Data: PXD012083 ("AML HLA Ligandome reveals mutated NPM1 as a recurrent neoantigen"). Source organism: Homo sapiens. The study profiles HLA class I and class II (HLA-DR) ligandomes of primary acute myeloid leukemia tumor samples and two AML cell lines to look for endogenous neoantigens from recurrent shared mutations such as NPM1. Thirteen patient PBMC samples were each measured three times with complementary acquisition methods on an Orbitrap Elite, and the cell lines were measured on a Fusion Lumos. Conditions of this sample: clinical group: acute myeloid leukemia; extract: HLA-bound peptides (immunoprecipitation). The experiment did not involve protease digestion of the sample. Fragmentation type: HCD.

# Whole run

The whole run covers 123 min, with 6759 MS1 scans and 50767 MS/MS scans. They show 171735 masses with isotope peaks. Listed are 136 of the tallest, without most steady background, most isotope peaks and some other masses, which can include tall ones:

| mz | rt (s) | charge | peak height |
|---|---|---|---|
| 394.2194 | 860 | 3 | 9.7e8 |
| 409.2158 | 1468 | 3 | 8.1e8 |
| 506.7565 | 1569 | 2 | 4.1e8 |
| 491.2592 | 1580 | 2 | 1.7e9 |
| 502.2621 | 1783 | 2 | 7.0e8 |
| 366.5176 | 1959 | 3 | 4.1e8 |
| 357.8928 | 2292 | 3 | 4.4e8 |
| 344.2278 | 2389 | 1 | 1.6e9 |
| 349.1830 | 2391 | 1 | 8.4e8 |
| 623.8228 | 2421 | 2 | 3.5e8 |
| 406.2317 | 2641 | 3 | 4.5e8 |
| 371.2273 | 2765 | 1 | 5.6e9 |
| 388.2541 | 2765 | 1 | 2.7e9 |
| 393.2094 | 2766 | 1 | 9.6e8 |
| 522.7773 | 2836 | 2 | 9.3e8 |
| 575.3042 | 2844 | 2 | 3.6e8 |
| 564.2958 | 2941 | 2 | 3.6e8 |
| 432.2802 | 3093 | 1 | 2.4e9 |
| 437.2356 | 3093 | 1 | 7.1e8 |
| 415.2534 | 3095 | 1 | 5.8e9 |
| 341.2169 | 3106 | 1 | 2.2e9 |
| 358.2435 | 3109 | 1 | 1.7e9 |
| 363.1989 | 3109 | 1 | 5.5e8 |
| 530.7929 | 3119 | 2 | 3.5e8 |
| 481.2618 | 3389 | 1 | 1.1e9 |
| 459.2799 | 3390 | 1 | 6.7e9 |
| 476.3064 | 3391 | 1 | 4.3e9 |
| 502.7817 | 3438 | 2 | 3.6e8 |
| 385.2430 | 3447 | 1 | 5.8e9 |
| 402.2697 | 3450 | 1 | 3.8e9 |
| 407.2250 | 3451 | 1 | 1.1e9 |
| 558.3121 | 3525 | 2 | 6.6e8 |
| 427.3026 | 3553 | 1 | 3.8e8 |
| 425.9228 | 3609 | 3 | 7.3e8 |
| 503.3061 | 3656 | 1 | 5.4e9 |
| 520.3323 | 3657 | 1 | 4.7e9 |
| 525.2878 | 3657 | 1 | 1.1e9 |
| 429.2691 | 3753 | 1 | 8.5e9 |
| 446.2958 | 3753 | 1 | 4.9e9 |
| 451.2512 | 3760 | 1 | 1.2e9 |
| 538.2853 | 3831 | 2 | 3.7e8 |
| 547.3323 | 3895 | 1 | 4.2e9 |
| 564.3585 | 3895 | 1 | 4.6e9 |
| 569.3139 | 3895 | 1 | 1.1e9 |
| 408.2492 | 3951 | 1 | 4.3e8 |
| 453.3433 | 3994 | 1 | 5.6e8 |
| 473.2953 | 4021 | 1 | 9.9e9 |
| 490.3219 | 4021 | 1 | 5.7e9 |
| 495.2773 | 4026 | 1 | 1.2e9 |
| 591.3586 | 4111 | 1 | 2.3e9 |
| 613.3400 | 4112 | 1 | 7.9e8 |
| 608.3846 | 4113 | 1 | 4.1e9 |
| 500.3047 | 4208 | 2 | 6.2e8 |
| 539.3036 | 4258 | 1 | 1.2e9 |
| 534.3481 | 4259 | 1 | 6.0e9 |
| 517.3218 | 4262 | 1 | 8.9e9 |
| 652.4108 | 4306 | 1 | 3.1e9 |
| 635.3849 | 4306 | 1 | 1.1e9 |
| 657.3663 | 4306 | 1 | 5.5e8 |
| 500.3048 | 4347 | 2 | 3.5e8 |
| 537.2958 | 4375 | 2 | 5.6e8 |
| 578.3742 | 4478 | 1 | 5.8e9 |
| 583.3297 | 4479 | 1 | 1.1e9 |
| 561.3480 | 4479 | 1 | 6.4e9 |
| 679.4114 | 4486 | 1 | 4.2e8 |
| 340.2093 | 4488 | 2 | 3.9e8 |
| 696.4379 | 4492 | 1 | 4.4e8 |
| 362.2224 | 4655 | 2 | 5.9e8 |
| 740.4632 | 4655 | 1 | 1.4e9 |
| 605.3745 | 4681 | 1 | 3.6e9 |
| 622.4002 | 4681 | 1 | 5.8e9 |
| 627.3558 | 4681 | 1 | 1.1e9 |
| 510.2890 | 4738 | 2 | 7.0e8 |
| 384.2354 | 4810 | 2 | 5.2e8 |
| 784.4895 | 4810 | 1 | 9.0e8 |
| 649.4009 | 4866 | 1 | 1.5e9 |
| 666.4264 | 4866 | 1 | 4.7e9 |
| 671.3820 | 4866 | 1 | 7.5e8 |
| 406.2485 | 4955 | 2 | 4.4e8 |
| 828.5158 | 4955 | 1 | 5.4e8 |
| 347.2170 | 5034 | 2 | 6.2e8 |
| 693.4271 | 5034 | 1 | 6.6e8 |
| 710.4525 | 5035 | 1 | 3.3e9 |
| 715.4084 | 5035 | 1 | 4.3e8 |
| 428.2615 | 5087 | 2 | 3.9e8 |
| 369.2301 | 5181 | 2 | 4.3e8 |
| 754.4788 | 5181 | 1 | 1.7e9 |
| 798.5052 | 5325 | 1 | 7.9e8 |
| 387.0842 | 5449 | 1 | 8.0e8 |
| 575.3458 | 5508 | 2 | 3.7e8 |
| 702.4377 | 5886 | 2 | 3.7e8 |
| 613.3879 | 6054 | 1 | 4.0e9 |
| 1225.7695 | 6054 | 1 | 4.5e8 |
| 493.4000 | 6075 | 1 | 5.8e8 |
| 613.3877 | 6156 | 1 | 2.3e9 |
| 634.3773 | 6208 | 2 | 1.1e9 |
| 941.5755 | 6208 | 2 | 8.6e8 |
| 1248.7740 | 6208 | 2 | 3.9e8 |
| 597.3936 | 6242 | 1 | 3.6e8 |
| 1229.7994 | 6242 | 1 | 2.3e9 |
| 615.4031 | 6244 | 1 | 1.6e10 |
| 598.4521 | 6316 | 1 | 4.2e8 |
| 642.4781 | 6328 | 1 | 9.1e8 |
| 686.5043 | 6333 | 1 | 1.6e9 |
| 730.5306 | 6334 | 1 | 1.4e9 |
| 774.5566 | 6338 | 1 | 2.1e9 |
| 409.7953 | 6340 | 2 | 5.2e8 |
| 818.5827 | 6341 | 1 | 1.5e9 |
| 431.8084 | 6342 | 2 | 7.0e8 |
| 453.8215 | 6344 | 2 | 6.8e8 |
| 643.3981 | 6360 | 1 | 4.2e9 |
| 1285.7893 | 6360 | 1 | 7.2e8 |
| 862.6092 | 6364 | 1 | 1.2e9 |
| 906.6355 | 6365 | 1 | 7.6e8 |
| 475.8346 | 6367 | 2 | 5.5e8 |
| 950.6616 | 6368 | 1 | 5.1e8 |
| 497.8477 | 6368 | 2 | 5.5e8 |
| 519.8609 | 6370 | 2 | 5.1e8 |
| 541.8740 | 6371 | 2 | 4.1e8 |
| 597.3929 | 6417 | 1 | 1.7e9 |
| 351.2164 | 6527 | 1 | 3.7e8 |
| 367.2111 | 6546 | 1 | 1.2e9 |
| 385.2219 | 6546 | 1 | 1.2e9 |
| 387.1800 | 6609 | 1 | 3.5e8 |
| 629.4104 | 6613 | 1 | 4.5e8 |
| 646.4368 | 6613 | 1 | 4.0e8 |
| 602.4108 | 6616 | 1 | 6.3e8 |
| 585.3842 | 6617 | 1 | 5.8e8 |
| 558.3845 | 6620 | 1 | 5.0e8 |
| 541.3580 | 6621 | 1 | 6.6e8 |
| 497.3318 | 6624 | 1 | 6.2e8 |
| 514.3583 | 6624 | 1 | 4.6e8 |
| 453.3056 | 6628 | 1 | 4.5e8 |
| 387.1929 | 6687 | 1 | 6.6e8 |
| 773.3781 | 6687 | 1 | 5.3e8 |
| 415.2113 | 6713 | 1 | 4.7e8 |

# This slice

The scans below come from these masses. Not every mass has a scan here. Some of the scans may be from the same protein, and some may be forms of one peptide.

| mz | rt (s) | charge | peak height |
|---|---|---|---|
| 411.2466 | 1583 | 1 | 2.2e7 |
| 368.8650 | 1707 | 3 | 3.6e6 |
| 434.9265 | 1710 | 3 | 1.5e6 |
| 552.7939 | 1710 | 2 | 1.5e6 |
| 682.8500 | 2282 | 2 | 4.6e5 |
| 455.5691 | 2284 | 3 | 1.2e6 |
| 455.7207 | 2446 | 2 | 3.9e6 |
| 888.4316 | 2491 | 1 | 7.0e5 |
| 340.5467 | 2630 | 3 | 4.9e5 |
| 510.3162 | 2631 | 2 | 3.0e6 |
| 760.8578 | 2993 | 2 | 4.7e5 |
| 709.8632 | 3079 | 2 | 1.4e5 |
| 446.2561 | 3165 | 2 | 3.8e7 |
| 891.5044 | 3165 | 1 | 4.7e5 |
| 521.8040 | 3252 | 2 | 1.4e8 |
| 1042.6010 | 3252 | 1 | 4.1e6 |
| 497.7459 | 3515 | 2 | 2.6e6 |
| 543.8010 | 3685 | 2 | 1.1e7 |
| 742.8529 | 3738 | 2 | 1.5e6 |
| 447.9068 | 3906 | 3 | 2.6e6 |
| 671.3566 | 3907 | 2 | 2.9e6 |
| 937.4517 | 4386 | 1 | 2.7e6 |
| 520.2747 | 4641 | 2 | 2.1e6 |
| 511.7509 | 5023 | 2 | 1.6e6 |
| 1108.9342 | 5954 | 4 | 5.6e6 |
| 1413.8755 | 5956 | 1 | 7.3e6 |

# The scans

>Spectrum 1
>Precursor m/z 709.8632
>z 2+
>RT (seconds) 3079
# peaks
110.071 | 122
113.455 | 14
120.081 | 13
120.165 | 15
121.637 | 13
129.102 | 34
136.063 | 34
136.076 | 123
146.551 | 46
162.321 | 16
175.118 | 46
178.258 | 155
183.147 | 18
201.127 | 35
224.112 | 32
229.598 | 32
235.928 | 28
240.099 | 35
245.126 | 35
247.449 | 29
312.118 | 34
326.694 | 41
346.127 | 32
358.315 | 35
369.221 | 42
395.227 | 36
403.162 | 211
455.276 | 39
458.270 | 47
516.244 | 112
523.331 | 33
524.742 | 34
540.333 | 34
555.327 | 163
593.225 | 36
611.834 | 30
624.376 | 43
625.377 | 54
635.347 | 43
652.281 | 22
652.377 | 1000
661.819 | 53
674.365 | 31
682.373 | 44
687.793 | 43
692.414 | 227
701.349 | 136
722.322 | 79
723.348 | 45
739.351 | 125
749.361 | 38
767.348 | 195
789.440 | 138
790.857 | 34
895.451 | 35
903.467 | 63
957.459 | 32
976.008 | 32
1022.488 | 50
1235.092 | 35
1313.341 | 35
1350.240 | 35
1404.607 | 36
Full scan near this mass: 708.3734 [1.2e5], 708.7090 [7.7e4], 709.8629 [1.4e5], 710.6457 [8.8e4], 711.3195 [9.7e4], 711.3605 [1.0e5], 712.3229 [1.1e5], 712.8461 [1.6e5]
Peak annotations: 110.071 (imm H), 136.076 (imm Y), 175.118 (y(1)+), 240.099 (b(2)+), 245.126 (y(2)-NH3+), 326.694 (y(6)++), 395.227 (y(7)++), 403.162 (b(3)+), 458.270 (y(4)+), 516.244 (b(4)+), 555.327 (y(5)+), 635.347 (y(6)-NH3+), 652.377 (y(6)+), 701.349 (parent-NH3++), 739.351 (a(6)+), 767.348 (b(6)+), 789.440 (y(7)+), 903.467 (y(8)+)
Candidate: (pyro)-QQYLNHPPPVSR (0.99)
Protein: DNA-binding protein SATB1 (SATB1, Q01826)

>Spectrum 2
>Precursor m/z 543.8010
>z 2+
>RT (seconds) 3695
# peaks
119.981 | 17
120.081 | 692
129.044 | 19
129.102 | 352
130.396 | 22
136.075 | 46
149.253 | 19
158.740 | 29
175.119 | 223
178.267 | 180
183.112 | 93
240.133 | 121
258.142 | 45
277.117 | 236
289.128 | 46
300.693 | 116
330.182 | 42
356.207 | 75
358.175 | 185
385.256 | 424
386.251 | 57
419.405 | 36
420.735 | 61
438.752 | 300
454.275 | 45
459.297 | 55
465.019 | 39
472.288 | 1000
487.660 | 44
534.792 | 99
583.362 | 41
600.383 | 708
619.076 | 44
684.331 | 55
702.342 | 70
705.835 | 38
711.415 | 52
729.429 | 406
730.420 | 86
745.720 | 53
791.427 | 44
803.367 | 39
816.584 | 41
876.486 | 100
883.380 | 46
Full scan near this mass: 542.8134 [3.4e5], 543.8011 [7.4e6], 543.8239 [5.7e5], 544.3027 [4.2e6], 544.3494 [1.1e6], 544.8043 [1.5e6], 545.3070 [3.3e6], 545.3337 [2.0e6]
Peak annotations: 120.081 (imm F), 175.119 (y(1)+), 183.112 (a(2)+), 277.117 (int FE), 300.693 (y(5)++), 330.182 (a(3)+), 356.207 (y(6)-H2O++), 358.175 (b(3)+), 385.256 (y(3)+), 438.752 (y(7)++), 454.275 (y(4)-H2O+), 472.288 (y(4)+), 534.792 (parent-H2O++), 583.362 (y(5)-NH3+), 600.383 (y(5)+), 684.331 (b(6)-H2O+), 702.342 (b(6)+), 711.415 (y(6)-H2O+), 729.429 (y(6)+), 876.486 (y(7)+)
Candidate: (pyro)-QVFEKSPLR (0.99)
Protein: Large ribosomal subunit protein eL20 (RPL18A, Q02543)

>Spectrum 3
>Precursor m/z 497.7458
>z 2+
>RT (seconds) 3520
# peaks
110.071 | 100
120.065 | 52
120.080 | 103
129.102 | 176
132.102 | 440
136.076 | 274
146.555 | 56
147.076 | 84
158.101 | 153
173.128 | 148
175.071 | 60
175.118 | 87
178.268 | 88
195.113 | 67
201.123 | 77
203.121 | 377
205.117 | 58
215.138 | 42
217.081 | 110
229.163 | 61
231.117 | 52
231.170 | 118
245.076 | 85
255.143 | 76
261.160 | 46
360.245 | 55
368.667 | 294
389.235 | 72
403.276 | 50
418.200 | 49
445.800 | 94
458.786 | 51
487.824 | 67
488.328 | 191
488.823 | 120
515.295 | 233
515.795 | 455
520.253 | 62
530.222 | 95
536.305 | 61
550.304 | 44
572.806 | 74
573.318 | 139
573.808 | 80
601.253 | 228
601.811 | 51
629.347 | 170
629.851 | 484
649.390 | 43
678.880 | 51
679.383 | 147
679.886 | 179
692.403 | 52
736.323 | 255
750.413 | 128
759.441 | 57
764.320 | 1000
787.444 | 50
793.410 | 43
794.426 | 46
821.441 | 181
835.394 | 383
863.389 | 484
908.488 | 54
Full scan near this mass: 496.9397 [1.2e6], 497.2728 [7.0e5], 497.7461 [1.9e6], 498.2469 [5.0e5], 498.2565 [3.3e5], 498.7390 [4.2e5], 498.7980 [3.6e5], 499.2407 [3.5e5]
Peak annotations: 132.102 (y(1)+), 136.076 (imm Y), 217.081 (a(2)+), 231.170 (y(2)+), 245.076 (b(2)+), 520.253 (int ERAY), 530.222 (b(4)+), 601.253 (b(5)+), 736.323 (a(6)+), 750.413 (y(6)+), 764.320 (b(6)+), 835.394 (a(7)+), 863.389 (b(7)+)
Candidate: DEERAYVL (0.99)
Protein: Ubiquitin carboxyl-terminal hydrolase 8 (USP8, P40818)

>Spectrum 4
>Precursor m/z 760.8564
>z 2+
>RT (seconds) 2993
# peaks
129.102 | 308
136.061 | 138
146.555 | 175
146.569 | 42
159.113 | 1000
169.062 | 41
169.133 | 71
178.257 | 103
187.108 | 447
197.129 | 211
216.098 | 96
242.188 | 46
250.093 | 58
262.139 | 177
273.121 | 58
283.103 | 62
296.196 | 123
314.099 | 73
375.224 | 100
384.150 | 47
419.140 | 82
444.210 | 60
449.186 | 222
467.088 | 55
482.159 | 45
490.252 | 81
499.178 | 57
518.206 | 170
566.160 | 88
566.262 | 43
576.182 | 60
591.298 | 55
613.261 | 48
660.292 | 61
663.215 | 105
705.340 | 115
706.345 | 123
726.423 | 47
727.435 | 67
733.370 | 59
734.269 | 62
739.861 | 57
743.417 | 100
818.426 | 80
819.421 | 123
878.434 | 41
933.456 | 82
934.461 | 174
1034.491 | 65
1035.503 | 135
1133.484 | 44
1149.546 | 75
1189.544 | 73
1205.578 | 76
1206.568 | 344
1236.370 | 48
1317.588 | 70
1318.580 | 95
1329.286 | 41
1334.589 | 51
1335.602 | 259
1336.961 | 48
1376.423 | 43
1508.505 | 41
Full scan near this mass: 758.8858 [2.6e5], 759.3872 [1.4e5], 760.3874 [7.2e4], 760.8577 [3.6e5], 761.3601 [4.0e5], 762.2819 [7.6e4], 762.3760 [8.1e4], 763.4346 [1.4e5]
Peak annotations: 159.113 (a(2)+), 187.108 (b(2)+), 262.139 (y(2)+), 273.121 (int GNT), 375.224 (y(3)+), 444.210 (int NTDI), 490.252 (y(4)+), 566.262 (y(10)-NH3++), 591.298 (y(5)+), 705.340 (y(6)+), 818.426 (y(7)+), 933.456 (y(8)+), 1034.491 (y(9)+), 1205.578 (y(11)+), 1317.588 (y(12)-NH3+), 1318.580 (y(12)-NH3+ M+1), 1334.589 (y(12)+)
Candidate: SVEGNTDINTDLKD (0.99)
Protein: DNA-binding protein SATB1 (SATB1, Q01826)

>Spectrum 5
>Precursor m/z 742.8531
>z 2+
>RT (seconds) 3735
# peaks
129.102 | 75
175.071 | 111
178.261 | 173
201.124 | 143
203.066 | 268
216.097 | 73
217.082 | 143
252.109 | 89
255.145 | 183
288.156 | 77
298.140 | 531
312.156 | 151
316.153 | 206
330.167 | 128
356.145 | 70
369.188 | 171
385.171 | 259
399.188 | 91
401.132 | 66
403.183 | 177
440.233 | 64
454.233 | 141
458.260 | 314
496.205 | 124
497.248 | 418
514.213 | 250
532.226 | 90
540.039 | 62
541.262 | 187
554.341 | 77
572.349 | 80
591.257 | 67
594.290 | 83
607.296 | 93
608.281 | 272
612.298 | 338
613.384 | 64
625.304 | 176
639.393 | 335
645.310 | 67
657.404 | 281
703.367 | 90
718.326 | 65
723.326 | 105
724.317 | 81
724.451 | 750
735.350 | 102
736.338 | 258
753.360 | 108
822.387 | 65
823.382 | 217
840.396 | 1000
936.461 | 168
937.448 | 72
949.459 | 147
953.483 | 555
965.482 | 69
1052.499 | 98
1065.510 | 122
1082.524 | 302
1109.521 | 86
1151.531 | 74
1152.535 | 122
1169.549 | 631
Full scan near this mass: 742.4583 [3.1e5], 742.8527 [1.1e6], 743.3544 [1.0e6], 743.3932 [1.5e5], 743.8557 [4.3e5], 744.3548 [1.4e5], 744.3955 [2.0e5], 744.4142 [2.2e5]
Peak annotations: 175.071 (a(2)+), 201.124 (int SL), 203.066 (b(2)+), 216.097 (int SQ), 217.082 (int SE), 252.109 (int NH), 255.145 (y(2)+), 288.156 (a(3)+), 298.140 (b(3)-H2O+), 312.156 (int LSE-H2O), 316.153 (b(3)+), 330.167 (int LSE), 369.188 (y(3)+), 385.171 (b(4)-H2O+), 403.183 (b(4)+), 497.248 (y(5)+), 514.213 (b(5)-H2O+), 532.226 (b(5)+), 608.281 (y(6)-NH3+), 625.304 (y(6)+), 645.310 (b(6)+), 736.338 (y(7)-NH3+), 753.360 (y(7)+), 822.387 (y(8)-H2O+), 823.382 (y(8)-NH3+), 840.396 (y(8)+), 936.461 (y(9)-NH3+), 953.483 (y(9)+), 1065.510 (y(10)-NH3+), 1082.524 (y(10)+), 1151.531 (y(11)-H2O+), 1152.535 (y(11)-NH3+), 1169.549 (y(11)+)
Candidate: DSLSELSQQGANHV (0.99)
Protein: DNA-binding protein SATB1 (SATB1, Q01826)

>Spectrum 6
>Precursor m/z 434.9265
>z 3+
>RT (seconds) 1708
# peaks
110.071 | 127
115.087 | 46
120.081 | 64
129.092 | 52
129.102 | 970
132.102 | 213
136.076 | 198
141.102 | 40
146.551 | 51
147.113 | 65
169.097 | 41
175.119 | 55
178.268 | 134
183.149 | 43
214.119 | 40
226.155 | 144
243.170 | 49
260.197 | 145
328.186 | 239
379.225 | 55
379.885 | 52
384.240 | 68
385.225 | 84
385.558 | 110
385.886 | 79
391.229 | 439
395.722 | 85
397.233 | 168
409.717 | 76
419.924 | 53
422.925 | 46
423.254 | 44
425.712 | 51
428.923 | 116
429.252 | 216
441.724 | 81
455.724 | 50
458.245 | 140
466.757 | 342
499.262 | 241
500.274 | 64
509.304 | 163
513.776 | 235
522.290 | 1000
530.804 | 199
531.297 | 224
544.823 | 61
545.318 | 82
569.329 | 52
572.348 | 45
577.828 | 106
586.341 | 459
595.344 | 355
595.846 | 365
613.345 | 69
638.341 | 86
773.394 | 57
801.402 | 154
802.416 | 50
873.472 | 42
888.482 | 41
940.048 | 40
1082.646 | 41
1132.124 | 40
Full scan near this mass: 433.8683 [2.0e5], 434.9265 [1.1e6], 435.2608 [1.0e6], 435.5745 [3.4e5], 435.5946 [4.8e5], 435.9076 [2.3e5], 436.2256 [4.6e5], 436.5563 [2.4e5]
Peak annotations: 132.102 (y(1)+), 136.076 (imm Y), 226.155 (int PK), 243.170 (y(2)-NH3+), 260.197 (y(2)+), 328.186 (b(5)++), 384.240 (b(3)+), 409.717 (b(6)++), 428.923 (parent-H2O+++), 429.252 (parent-NH3+++), 458.245 (b(7)++), 499.262 (b(4)+), 513.776 (b(8)-NH3++), 522.290 (b(8)++), 545.318 (int RYPK), 577.828 (b(9)-NH3++), 586.341 (b(9)++), 638.341 (b(5)-NH3+), 801.402 (b(6)-NH3+)
Candidate: RLNDRYPKKL (0.99)
Protein: Tubulin gamma-1 chain (TUBG1, P23258) (or a close relative)

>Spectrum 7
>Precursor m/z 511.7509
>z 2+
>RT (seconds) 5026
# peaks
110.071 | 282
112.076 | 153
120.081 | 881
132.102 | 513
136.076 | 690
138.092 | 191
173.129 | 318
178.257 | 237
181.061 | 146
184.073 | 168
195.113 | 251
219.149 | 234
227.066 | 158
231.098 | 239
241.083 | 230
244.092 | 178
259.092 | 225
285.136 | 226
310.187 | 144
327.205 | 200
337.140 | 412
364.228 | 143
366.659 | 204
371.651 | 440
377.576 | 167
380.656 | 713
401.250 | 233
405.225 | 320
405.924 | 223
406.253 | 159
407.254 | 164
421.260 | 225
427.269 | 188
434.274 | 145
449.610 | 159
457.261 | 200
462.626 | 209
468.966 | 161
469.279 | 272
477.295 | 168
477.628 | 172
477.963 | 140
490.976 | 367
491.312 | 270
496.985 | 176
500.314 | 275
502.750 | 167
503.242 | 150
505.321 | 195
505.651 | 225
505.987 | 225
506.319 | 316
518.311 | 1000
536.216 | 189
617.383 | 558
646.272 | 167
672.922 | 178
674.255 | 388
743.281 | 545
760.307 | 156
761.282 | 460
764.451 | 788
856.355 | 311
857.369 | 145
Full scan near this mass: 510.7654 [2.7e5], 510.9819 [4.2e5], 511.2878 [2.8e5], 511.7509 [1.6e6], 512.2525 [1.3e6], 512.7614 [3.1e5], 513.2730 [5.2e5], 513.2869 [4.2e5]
Peak annotations: 110.071 (imm H), 120.081 (imm F), 132.102 (y(1)+), 136.076 (imm Y), 227.066 (b(2)-NH3+), 244.092 (b(2)+), 337.140 (b(5)-H2O++), 380.656 (b(6)-H2O++), 469.279 (y(4)+), 502.750 (parent-H2O++), 503.242 (parent-NH3++), 536.216 (b(4)-H2O+), 674.255 (b(5)-NH3+), 760.307 (b(6)-H2O+), 761.282 (b(6)-NH3+)
Candidate: QDYFHSIL (0.85)
Protein: Ubiquitin carboxyl-terminal hydrolase 8 (USP8, P40818)

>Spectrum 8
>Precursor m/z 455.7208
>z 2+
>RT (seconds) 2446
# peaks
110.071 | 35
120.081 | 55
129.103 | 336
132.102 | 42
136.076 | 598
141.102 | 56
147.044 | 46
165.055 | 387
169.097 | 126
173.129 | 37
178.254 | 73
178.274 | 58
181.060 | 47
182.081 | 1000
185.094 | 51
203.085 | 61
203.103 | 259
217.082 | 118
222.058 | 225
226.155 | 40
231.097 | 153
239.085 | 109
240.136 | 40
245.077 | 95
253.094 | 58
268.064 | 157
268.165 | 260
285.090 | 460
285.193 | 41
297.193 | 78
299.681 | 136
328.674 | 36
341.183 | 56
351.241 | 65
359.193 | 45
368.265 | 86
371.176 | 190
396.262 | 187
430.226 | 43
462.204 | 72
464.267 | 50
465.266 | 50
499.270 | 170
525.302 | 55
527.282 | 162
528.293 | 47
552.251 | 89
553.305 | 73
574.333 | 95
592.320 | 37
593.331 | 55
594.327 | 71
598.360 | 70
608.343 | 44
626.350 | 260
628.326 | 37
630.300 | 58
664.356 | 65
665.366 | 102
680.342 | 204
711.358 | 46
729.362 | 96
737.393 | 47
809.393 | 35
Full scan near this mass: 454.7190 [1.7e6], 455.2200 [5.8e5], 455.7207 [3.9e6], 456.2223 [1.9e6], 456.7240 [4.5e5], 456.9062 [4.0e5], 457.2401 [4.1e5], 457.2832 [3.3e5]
Peak annotations: 136.076 (imm Y), 141.102 (int PA-CO), 169.097 (int PA), 182.081 (y(1)+), 203.085 (int VC), 203.103 (a(2)+), 226.155 (int KP), 231.097 (b(2)+), 268.165 (int PAV), 285.090 (y(2)+), 297.193 (int KPA), 341.183 (b(3)-H2O+), 359.193 (b(3)+), 371.176 (int PAVC), 396.262 (int KPAV), 527.282 (b(5)+), 552.251 (y(5)+), 598.360 (a(6)+), 608.343 (b(6)-H2O+), 626.350 (b(6)+), 680.342 (y(6)+), 711.358 (b(7)-H2O+), 729.362 (b(7)+), 809.393 (y(7)+)
Candidate: TEKPAVCY (0.99)
Protein: Cytokine-like nuclear factor N-PAC (GLYR1, Q49A26)

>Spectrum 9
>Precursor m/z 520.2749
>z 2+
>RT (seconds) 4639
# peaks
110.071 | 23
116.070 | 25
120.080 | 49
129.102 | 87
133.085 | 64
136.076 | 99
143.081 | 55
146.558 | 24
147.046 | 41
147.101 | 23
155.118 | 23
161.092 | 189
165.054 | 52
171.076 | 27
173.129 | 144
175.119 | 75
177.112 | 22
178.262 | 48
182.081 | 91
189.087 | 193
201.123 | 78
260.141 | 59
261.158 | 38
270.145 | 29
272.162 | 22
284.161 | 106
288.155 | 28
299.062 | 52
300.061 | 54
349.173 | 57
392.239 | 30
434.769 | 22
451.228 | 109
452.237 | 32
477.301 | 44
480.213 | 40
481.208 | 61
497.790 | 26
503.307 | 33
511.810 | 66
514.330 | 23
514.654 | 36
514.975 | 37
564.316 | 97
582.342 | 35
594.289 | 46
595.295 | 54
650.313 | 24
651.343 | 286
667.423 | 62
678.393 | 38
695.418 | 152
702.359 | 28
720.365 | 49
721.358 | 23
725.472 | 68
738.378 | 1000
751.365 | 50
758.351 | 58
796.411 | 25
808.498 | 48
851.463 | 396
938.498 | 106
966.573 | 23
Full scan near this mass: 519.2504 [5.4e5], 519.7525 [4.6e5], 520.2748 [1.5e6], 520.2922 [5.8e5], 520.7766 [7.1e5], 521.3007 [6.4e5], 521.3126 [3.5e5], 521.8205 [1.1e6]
Peak annotations: 120.080 (imm F), 161.092 (a(2)+), 171.076 (b(2)-H2O+), 173.129 (int SI-CO), 175.119 (y(1)+), 189.087 (b(2)+), 201.123 (int SI), 261.158 (int LF), 270.145 (int SIS-H2O), 284.161 (b(3)-H2O+), 288.155 (int SIS), 451.228 (y(3)+), 564.316 (y(4)+), 651.343 (y(5)+), 720.365 (y(6)-H2O+), 721.358 (y(6)-NH3+), 738.378 (y(6)+), 851.463 (y(7)+), 938.498 (y(8)+)
Candidate: TSISSLFER (0.99)
Protein: Tubulin gamma-1 chain (TUBG1, P23258)

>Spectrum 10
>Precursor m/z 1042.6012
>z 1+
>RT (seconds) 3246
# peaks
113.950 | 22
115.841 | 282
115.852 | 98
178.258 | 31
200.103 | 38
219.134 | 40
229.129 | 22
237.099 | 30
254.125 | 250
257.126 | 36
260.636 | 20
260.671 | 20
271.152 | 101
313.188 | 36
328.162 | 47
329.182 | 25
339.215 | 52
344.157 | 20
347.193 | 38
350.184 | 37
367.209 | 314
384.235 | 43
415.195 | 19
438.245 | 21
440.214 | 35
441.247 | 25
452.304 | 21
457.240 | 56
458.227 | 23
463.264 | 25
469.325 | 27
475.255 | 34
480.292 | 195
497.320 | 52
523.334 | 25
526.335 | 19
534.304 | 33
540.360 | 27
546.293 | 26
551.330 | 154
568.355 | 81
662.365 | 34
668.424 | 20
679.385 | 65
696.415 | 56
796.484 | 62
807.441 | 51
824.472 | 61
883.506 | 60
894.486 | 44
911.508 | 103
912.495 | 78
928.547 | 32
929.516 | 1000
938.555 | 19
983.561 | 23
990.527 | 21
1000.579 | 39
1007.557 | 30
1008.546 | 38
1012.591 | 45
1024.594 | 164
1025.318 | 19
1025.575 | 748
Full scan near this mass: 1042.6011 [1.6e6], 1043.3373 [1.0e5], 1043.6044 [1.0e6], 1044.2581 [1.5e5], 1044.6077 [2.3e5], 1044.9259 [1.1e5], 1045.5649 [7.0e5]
Peak annotations: 200.103 (int AQ), 219.134 (y(2)+), 229.129 (int QQ-CO), 257.126 (int QQ), 271.152 (b(2)+), 313.188 (int LAQ), 328.162 (int AQQ), 329.182 (y(3)-H2O+), 344.157 (int QQS), 347.193 (y(3)+), 384.235 (b(3)+), 415.195 (int AQQS), 441.247 (int LAQQ), 457.240 (y(4)-H2O+), 458.227 (y(4)-NH3+), 469.325 (a(4)+), 475.255 (y(4)+), 480.292 (b(4)-NH3+), 497.320 (b(4)+), 540.360 (a(5)+), 546.293 (y(5)+), 551.330 (b(5)-NH3+), 568.355 (b(5)+), 668.424 (a(6)+), 679.385 (b(6)-NH3+), 696.415 (b(6)+), 796.484 (a(7)+), 807.441 (b(7)-NH3+), 824.472 (b(7)+), 883.506 (a(8)+), 894.486 (b(8)-NH3+), 911.508 (b(8)+), 928.547 (y(8)+), 1024.594 (parent-H2O+), 1025.575 (parent-NH3+)
Candidate: NRLLAQQSL (0.99)
Protein: DNA-binding protein SATB1 (SATB1, Q01826)

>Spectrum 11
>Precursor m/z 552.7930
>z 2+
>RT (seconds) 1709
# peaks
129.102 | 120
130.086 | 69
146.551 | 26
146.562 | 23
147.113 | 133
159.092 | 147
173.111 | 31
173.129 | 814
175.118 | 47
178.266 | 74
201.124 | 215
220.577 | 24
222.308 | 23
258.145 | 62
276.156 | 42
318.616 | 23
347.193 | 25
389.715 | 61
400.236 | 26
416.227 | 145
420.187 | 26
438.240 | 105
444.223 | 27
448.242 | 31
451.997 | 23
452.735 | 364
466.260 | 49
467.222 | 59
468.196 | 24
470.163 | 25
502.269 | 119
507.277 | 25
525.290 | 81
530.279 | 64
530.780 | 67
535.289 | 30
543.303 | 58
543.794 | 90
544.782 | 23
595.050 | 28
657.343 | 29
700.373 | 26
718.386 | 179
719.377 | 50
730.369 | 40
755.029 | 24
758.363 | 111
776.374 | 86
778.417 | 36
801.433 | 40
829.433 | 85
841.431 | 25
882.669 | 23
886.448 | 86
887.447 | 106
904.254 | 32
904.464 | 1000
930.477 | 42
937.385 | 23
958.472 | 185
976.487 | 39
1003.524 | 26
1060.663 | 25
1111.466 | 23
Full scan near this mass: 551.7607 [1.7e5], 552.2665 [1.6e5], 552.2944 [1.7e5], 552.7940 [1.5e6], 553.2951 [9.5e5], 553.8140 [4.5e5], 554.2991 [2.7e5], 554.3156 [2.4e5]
Peak annotations: 129.102 (y(1)-H2O+), 130.086 (y(1)-NH3+), 147.113 (y(1)+), 159.092 (imm W), 173.129 (a(2)+), 201.124 (b(2)+), 258.145 (y(2)-H2O+), 276.156 (y(2)+), 347.193 (y(3)+), 444.223 (y(7)-NH3++), 448.242 (y(4)+), 452.735 (y(7)++), 502.269 (y(8)++), 543.794 (parent-H2O++), 657.343 (b(5)+), 700.373 (y(6)-H2O+), 718.386 (y(6)+), 801.433 (a(7)+), 829.433 (b(7)+), 886.448 (y(7)-H2O+), 904.464 (y(7)+), 930.477 (a(8)+), 958.472 (b(8)+)
Candidate: TVWNRTAEK (0.99)
Protein: Cytokine-like nuclear factor N-PAC (GLYR1, Q49A26)

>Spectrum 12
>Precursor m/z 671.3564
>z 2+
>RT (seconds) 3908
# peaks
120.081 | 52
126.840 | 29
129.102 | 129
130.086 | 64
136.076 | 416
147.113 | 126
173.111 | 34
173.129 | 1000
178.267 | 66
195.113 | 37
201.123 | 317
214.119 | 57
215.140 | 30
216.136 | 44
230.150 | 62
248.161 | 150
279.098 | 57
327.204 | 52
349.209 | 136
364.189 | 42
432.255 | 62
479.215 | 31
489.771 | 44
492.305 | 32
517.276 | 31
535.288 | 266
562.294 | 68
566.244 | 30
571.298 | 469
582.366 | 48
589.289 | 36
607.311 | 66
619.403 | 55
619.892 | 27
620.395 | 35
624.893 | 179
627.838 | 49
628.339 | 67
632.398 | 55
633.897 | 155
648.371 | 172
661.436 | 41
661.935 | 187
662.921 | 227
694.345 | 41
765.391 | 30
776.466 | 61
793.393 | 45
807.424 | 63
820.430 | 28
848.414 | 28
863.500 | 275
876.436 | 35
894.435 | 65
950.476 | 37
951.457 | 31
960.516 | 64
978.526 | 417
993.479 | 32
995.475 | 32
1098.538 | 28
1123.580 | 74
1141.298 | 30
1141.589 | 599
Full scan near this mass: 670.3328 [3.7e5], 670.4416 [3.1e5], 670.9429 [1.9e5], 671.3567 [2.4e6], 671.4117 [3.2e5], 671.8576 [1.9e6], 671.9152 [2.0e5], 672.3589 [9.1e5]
Peak annotations: 129.102 (y(1)-H2O+), 130.086 (y(1)-NH3+), 136.076 (imm Y), 147.113 (y(1)+), 173.129 (a(2)+), 201.123 (b(2)+), 216.136 (int SK), 230.150 (y(2)-H2O+), 248.161 (y(2)+), 279.098 (int YD), 349.209 (y(3)+), 364.189 (b(3)+), 432.255 (y(7)++), 479.215 (b(4)+), 489.771 (y(8)++), 517.276 (y(4)-H2O+), 535.288 (y(4)+), 562.294 (y(9)-H2O++), 566.244 (b(5)+), 571.298 (y(9)++), 627.838 (y(10)++), 628.339 (y(10)++ M+1), 648.371 (y(5)+), 694.345 (b(6)+), 776.466 (y(6)+), 807.424 (b(7)+), 863.500 (y(7)+), 960.516 (y(8)-H2O+), 978.526 (y(8)+), 1123.580 (y(9)-H2O+), 1141.589 (y(9)+)
Candidate: SLYDSKIWTTK (0.99)
Protein: Protection of telomeres protein 1 (POT1, Q9NUX5)

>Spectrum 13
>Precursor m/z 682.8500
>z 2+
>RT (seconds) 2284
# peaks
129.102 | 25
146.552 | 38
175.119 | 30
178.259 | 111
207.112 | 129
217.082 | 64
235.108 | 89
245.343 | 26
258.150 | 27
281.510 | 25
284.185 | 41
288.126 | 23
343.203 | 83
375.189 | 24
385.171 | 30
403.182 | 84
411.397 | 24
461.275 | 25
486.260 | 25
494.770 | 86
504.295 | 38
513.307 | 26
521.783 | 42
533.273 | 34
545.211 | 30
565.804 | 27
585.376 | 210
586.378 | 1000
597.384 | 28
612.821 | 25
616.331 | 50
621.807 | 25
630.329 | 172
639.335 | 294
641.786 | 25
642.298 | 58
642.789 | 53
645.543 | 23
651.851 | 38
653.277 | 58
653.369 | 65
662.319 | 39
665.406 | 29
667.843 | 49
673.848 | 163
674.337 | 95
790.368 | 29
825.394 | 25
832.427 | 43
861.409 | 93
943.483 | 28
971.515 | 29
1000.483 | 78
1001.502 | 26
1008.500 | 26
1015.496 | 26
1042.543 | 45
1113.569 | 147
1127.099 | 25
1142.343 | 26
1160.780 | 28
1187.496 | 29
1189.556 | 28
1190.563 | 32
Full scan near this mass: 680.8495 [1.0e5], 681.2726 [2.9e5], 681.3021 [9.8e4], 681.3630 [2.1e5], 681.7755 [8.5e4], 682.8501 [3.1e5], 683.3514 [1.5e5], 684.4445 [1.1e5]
Peak annotations: 207.112 (a(2)+), 217.082 (y(2)-H2O+), 235.108 (b(2)+), 486.260 (b(8)-NH3++), 494.770 (b(8)++), 504.295 (b(4)+), 521.783 (b(9)-NH3++), 533.273 (y(5)+), 565.804 (b(10)++), 621.807 (b(11)-NH3++), 630.329 (b(11)++), 639.335 (y(11)++), 662.319 (y(6)+), 673.848 (parent-H2O++), 674.337 (parent-NH3++), 790.368 (y(7)+), 832.427 (b(7)+), 861.409 (y(8)+), 971.515 (b(8)-NH3+), 1000.483 (y(9)-NH3+), 1042.543 (b(9)-NH3+), 1113.569 (b(10)-NH3+)
Candidate: SFLRAQERAAES (0.99)
Protein: Large ribosomal subunit protein uL18 (RPL5, P46777)

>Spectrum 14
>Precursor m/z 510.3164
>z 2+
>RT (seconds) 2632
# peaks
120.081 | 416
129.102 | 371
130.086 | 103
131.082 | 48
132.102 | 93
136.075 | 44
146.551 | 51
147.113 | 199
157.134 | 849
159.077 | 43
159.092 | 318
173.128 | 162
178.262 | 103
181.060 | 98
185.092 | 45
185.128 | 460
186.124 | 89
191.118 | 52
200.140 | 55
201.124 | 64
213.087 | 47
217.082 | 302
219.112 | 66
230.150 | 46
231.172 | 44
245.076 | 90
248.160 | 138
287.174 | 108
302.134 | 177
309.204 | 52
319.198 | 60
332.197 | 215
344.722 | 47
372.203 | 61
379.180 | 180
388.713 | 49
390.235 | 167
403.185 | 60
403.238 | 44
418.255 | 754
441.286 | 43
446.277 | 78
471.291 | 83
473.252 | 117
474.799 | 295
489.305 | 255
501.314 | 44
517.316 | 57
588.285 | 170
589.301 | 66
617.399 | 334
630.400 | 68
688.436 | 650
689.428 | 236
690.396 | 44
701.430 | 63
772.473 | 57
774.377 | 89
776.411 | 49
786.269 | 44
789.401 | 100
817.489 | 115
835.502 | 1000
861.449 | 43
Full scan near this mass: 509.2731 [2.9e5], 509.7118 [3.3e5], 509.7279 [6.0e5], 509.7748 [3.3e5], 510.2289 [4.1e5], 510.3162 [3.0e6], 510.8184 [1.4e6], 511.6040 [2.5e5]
Peak annotations: 120.081 (imm F), 129.102 (y(1)-H2O+), 130.086 (y(1)-NH3+), 147.113 (y(1)+), 157.134 (a(2)+), 185.128 (b(2)+), 191.118 (int FA-CO), 200.140 (int AK), 219.112 (int FA), 230.150 (y(2)-H2O+), 248.160 (y(2)+), 309.204 (y(6)++), 319.198 (y(3)+), 332.197 (b(3)+), 344.722 (y(7)++), 390.235 (y(4)+), 403.238 (b(4)+), 418.255 (y(8)++), 446.277 (int FAKV), 471.291 (y(5)-H2O+), 474.799 (y(9)++), 489.305 (y(5)+), 501.314 (parent-H2O++), 617.399 (y(6)+), 630.400 (b(6)+), 688.436 (y(7)+), 701.430 (b(7)+), 772.473 (b(8)+), 817.489 (y(8)-H2O+), 835.502 (y(8)+)
Candidate: ALFAKVAATK (0.99)
Protein: DNA-binding protein SATB1 (SATB1, Q01826)

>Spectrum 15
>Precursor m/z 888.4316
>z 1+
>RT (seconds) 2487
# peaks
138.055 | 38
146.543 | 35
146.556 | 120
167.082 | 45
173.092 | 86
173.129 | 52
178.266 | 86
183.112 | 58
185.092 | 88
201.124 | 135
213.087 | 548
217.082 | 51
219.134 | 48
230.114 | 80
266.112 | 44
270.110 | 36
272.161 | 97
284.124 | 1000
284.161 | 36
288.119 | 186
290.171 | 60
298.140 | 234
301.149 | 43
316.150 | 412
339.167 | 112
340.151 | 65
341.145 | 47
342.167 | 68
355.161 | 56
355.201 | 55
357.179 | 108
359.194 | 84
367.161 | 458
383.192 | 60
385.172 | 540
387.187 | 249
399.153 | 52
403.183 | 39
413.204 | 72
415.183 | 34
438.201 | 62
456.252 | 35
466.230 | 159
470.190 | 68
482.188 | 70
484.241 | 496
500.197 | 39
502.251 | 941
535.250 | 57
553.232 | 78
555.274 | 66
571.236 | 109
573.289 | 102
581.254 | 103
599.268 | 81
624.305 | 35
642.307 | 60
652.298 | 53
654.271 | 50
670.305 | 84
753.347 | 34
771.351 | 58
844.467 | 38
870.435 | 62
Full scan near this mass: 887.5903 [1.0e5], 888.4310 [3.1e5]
Peak annotations: 173.129 (a(2)+), 201.124 (b(2)+), 219.134 (y(2)+), 270.110 (int TDA-H2O), 272.161 (y(3)-H2O+), 284.124 (int DAP), 288.119 (int TDA), 290.171 (y(3)+), 316.150 (b(3)+), 355.161 (int APDA), 359.194 (a(4)+), 385.172 (int TDAP), 387.187 (b(4)+), 399.153 (int DAPD), 466.230 (b(5)-H2O+), 484.241 (b(5)+), 502.251 (y(5)+), 555.274 (y(6)-H2O+), 573.289 (y(6)+), 581.254 (b(6)-H2O+), 599.268 (b(6)+), 642.307 (a(7)+), 652.298 (b(7)-H2O+), 670.305 (b(7)+), 753.347 (b(8)-H2O+), 771.351 (b(8)+)
Candidate: VTDAPDATV (0.99)
Protein: DNA-binding protein SATB1 (SATB1, Q01826) (or a close relative)

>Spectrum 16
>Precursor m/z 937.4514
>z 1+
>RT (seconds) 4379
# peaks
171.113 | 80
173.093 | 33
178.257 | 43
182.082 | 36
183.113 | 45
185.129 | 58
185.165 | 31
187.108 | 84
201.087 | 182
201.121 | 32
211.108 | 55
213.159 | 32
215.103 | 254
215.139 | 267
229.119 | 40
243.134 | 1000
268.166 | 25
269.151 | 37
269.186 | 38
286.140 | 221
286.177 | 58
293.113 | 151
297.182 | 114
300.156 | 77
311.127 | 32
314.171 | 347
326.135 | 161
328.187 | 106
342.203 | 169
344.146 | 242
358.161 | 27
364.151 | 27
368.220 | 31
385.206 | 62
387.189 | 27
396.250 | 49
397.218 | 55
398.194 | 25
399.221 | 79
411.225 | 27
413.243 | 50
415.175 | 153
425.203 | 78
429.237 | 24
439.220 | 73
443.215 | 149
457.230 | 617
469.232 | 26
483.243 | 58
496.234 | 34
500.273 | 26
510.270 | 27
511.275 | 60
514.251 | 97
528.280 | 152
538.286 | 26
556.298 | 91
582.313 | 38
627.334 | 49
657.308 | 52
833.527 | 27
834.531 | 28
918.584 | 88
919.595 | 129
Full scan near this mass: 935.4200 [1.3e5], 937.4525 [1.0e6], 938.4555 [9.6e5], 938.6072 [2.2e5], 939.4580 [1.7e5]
Peak annotations: 182.082 (y(1)+), 215.139 (a(2)+), 243.134 (b(2)+), 286.140 (int DVA), 293.113 (y(2)-H2O+), 300.156 (int VAE), 311.127 (y(2)+), 314.171 (int VDV), 326.135 (int EVD-H2O), 342.203 (b(3)+), 344.146 (int EVD), 364.151 (y(3)-H2O+), 385.206 (int VDVA), 429.237 (a(4)+), 439.220 (b(4)-H2O+), 443.215 (int EVDV), 457.230 (b(4)+), 538.286 (b(5)-H2O+), 556.298 (b(5)+), 627.334 (b(6)+)
Candidate: LEVDVAEY (0.99)
Protein: DNA-binding protein SATB1 (SATB1, Q01826)

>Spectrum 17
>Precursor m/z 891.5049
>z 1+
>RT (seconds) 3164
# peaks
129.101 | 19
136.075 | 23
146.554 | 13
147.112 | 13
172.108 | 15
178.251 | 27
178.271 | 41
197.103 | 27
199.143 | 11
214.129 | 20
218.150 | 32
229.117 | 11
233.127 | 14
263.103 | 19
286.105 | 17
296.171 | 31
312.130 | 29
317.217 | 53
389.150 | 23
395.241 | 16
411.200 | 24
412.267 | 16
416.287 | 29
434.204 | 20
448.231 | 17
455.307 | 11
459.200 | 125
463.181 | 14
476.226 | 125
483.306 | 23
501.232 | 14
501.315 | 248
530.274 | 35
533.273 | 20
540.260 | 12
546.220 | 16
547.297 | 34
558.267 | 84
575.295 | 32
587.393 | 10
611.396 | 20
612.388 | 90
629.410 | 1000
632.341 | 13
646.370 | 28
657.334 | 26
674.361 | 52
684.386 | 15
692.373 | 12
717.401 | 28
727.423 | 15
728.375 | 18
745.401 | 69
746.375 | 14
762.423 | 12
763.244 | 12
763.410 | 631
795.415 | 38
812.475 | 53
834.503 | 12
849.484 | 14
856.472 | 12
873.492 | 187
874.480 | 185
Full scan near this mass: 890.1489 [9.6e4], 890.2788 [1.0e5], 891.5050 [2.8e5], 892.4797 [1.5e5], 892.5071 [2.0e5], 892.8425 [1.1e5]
Peak annotations: 129.101 (y(1)-H2O+), 147.112 (y(1)+), 199.143 (int VV), 214.129 (int GR), 218.150 (y(2)+), 263.103 (b(2)+), 317.217 (y(3)+), 412.267 (int GRVV), 416.287 (y(4)+), 448.231 (a(4)+), 459.200 (b(4)-NH3+), 476.226 (b(4)+), 547.297 (a(5)+), 558.267 (b(5)-NH3+), 575.295 (b(5)+), 612.388 (y(6)-NH3+), 629.410 (y(6)+), 646.370 (a(6)+), 657.334 (b(6)-NH3+), 674.361 (b(6)+), 717.401 (a(7)+), 728.375 (b(7)-NH3+), 745.401 (b(7)+), 873.492 (parent-H2O+), 874.480 (parent-NH3+)
Candidate: FDGRVVAK (0.99)
Protein: Calcium load-activated calcium channel (TMCO1, Q9UM00)

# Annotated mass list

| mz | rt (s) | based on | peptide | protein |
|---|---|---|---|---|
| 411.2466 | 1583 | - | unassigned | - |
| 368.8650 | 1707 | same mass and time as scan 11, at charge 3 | TVWNRTAEK | GLYR1 |
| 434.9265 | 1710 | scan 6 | RLNDRYPKKL | TUBG1 (or a close relative) |
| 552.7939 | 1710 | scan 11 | TVWNRTAEK | GLYR1 |
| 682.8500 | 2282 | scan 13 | SFLRAQERAAES | RPL5 |
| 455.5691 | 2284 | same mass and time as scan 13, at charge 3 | SFLRAQERAAES | RPL5 |
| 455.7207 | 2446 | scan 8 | TEKPAVCY | GLYR1 |
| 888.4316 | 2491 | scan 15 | VTDAPDATV | SATB1 (or a close relative) |
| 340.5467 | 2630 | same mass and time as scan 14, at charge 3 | ALFAKVAATK | SATB1 |
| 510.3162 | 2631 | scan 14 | ALFAKVAATK | SATB1 |
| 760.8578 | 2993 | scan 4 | SVEGNTDINTDLKD | SATB1 |
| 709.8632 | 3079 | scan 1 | (pyro)-QQYLNHPPPVSR | SATB1 |
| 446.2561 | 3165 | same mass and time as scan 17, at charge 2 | FDGRVVAK | TMCO1 |
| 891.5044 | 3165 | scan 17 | FDGRVVAK | TMCO1 |
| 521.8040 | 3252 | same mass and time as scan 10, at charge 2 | NRLLAQQSL | SATB1 |
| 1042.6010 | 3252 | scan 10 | NRLLAQQSL | SATB1 |
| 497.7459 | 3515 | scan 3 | DEERAYVL | USP8 |
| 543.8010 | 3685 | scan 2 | (pyro)-QVFEKSPLR | RPL18A |
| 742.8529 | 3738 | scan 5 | DSLSELSQQGANHV | SATB1 |
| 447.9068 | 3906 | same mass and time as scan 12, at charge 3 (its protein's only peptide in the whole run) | SLYDSKIWTTK | POT1 (rests on one peptide) |
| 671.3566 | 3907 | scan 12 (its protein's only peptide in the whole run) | SLYDSKIWTTK | POT1 (rests on one peptide) |
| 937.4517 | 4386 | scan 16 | LEVDVAEY | SATB1 |
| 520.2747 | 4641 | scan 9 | TSISSLFER | TUBG1 |
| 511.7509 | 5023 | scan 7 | QDYFHSIL | USP8 |
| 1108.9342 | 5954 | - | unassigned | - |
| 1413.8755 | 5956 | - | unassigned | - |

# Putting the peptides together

- Scans 1, 4, 5, 10, 14, 15 and 16: 7 peptides of DNA-binding protein SATB1 (SATB1, Q01826). These scans cover residues 145-153, 254-267, 334-342, 344-355, 514-523, 712-719 and 750-763 of its 763 residues. 1 of the peptides could also come from a close relative.
- Scans 3 and 7: 2 peptides of Ubiquitin carboxyl-terminal hydrolase 8 (USP8, P40818). These scans cover residues 55-62 and 83-90 of its 1118 residues.
- Scans 6 and 9: 2 peptides of Tubulin gamma-1 chain (TUBG1, P23258). These scans cover residues 156-165 and 382-390 of its 451 residues. 1 of the peptides could also come from a close relative.
- Scans 8 and 11: 2 peptides of Cytokine-like nuclear factor N-PAC (GLYR1, Q49A26). These scans cover residues 225-232 and 294-302 of its 553 residues.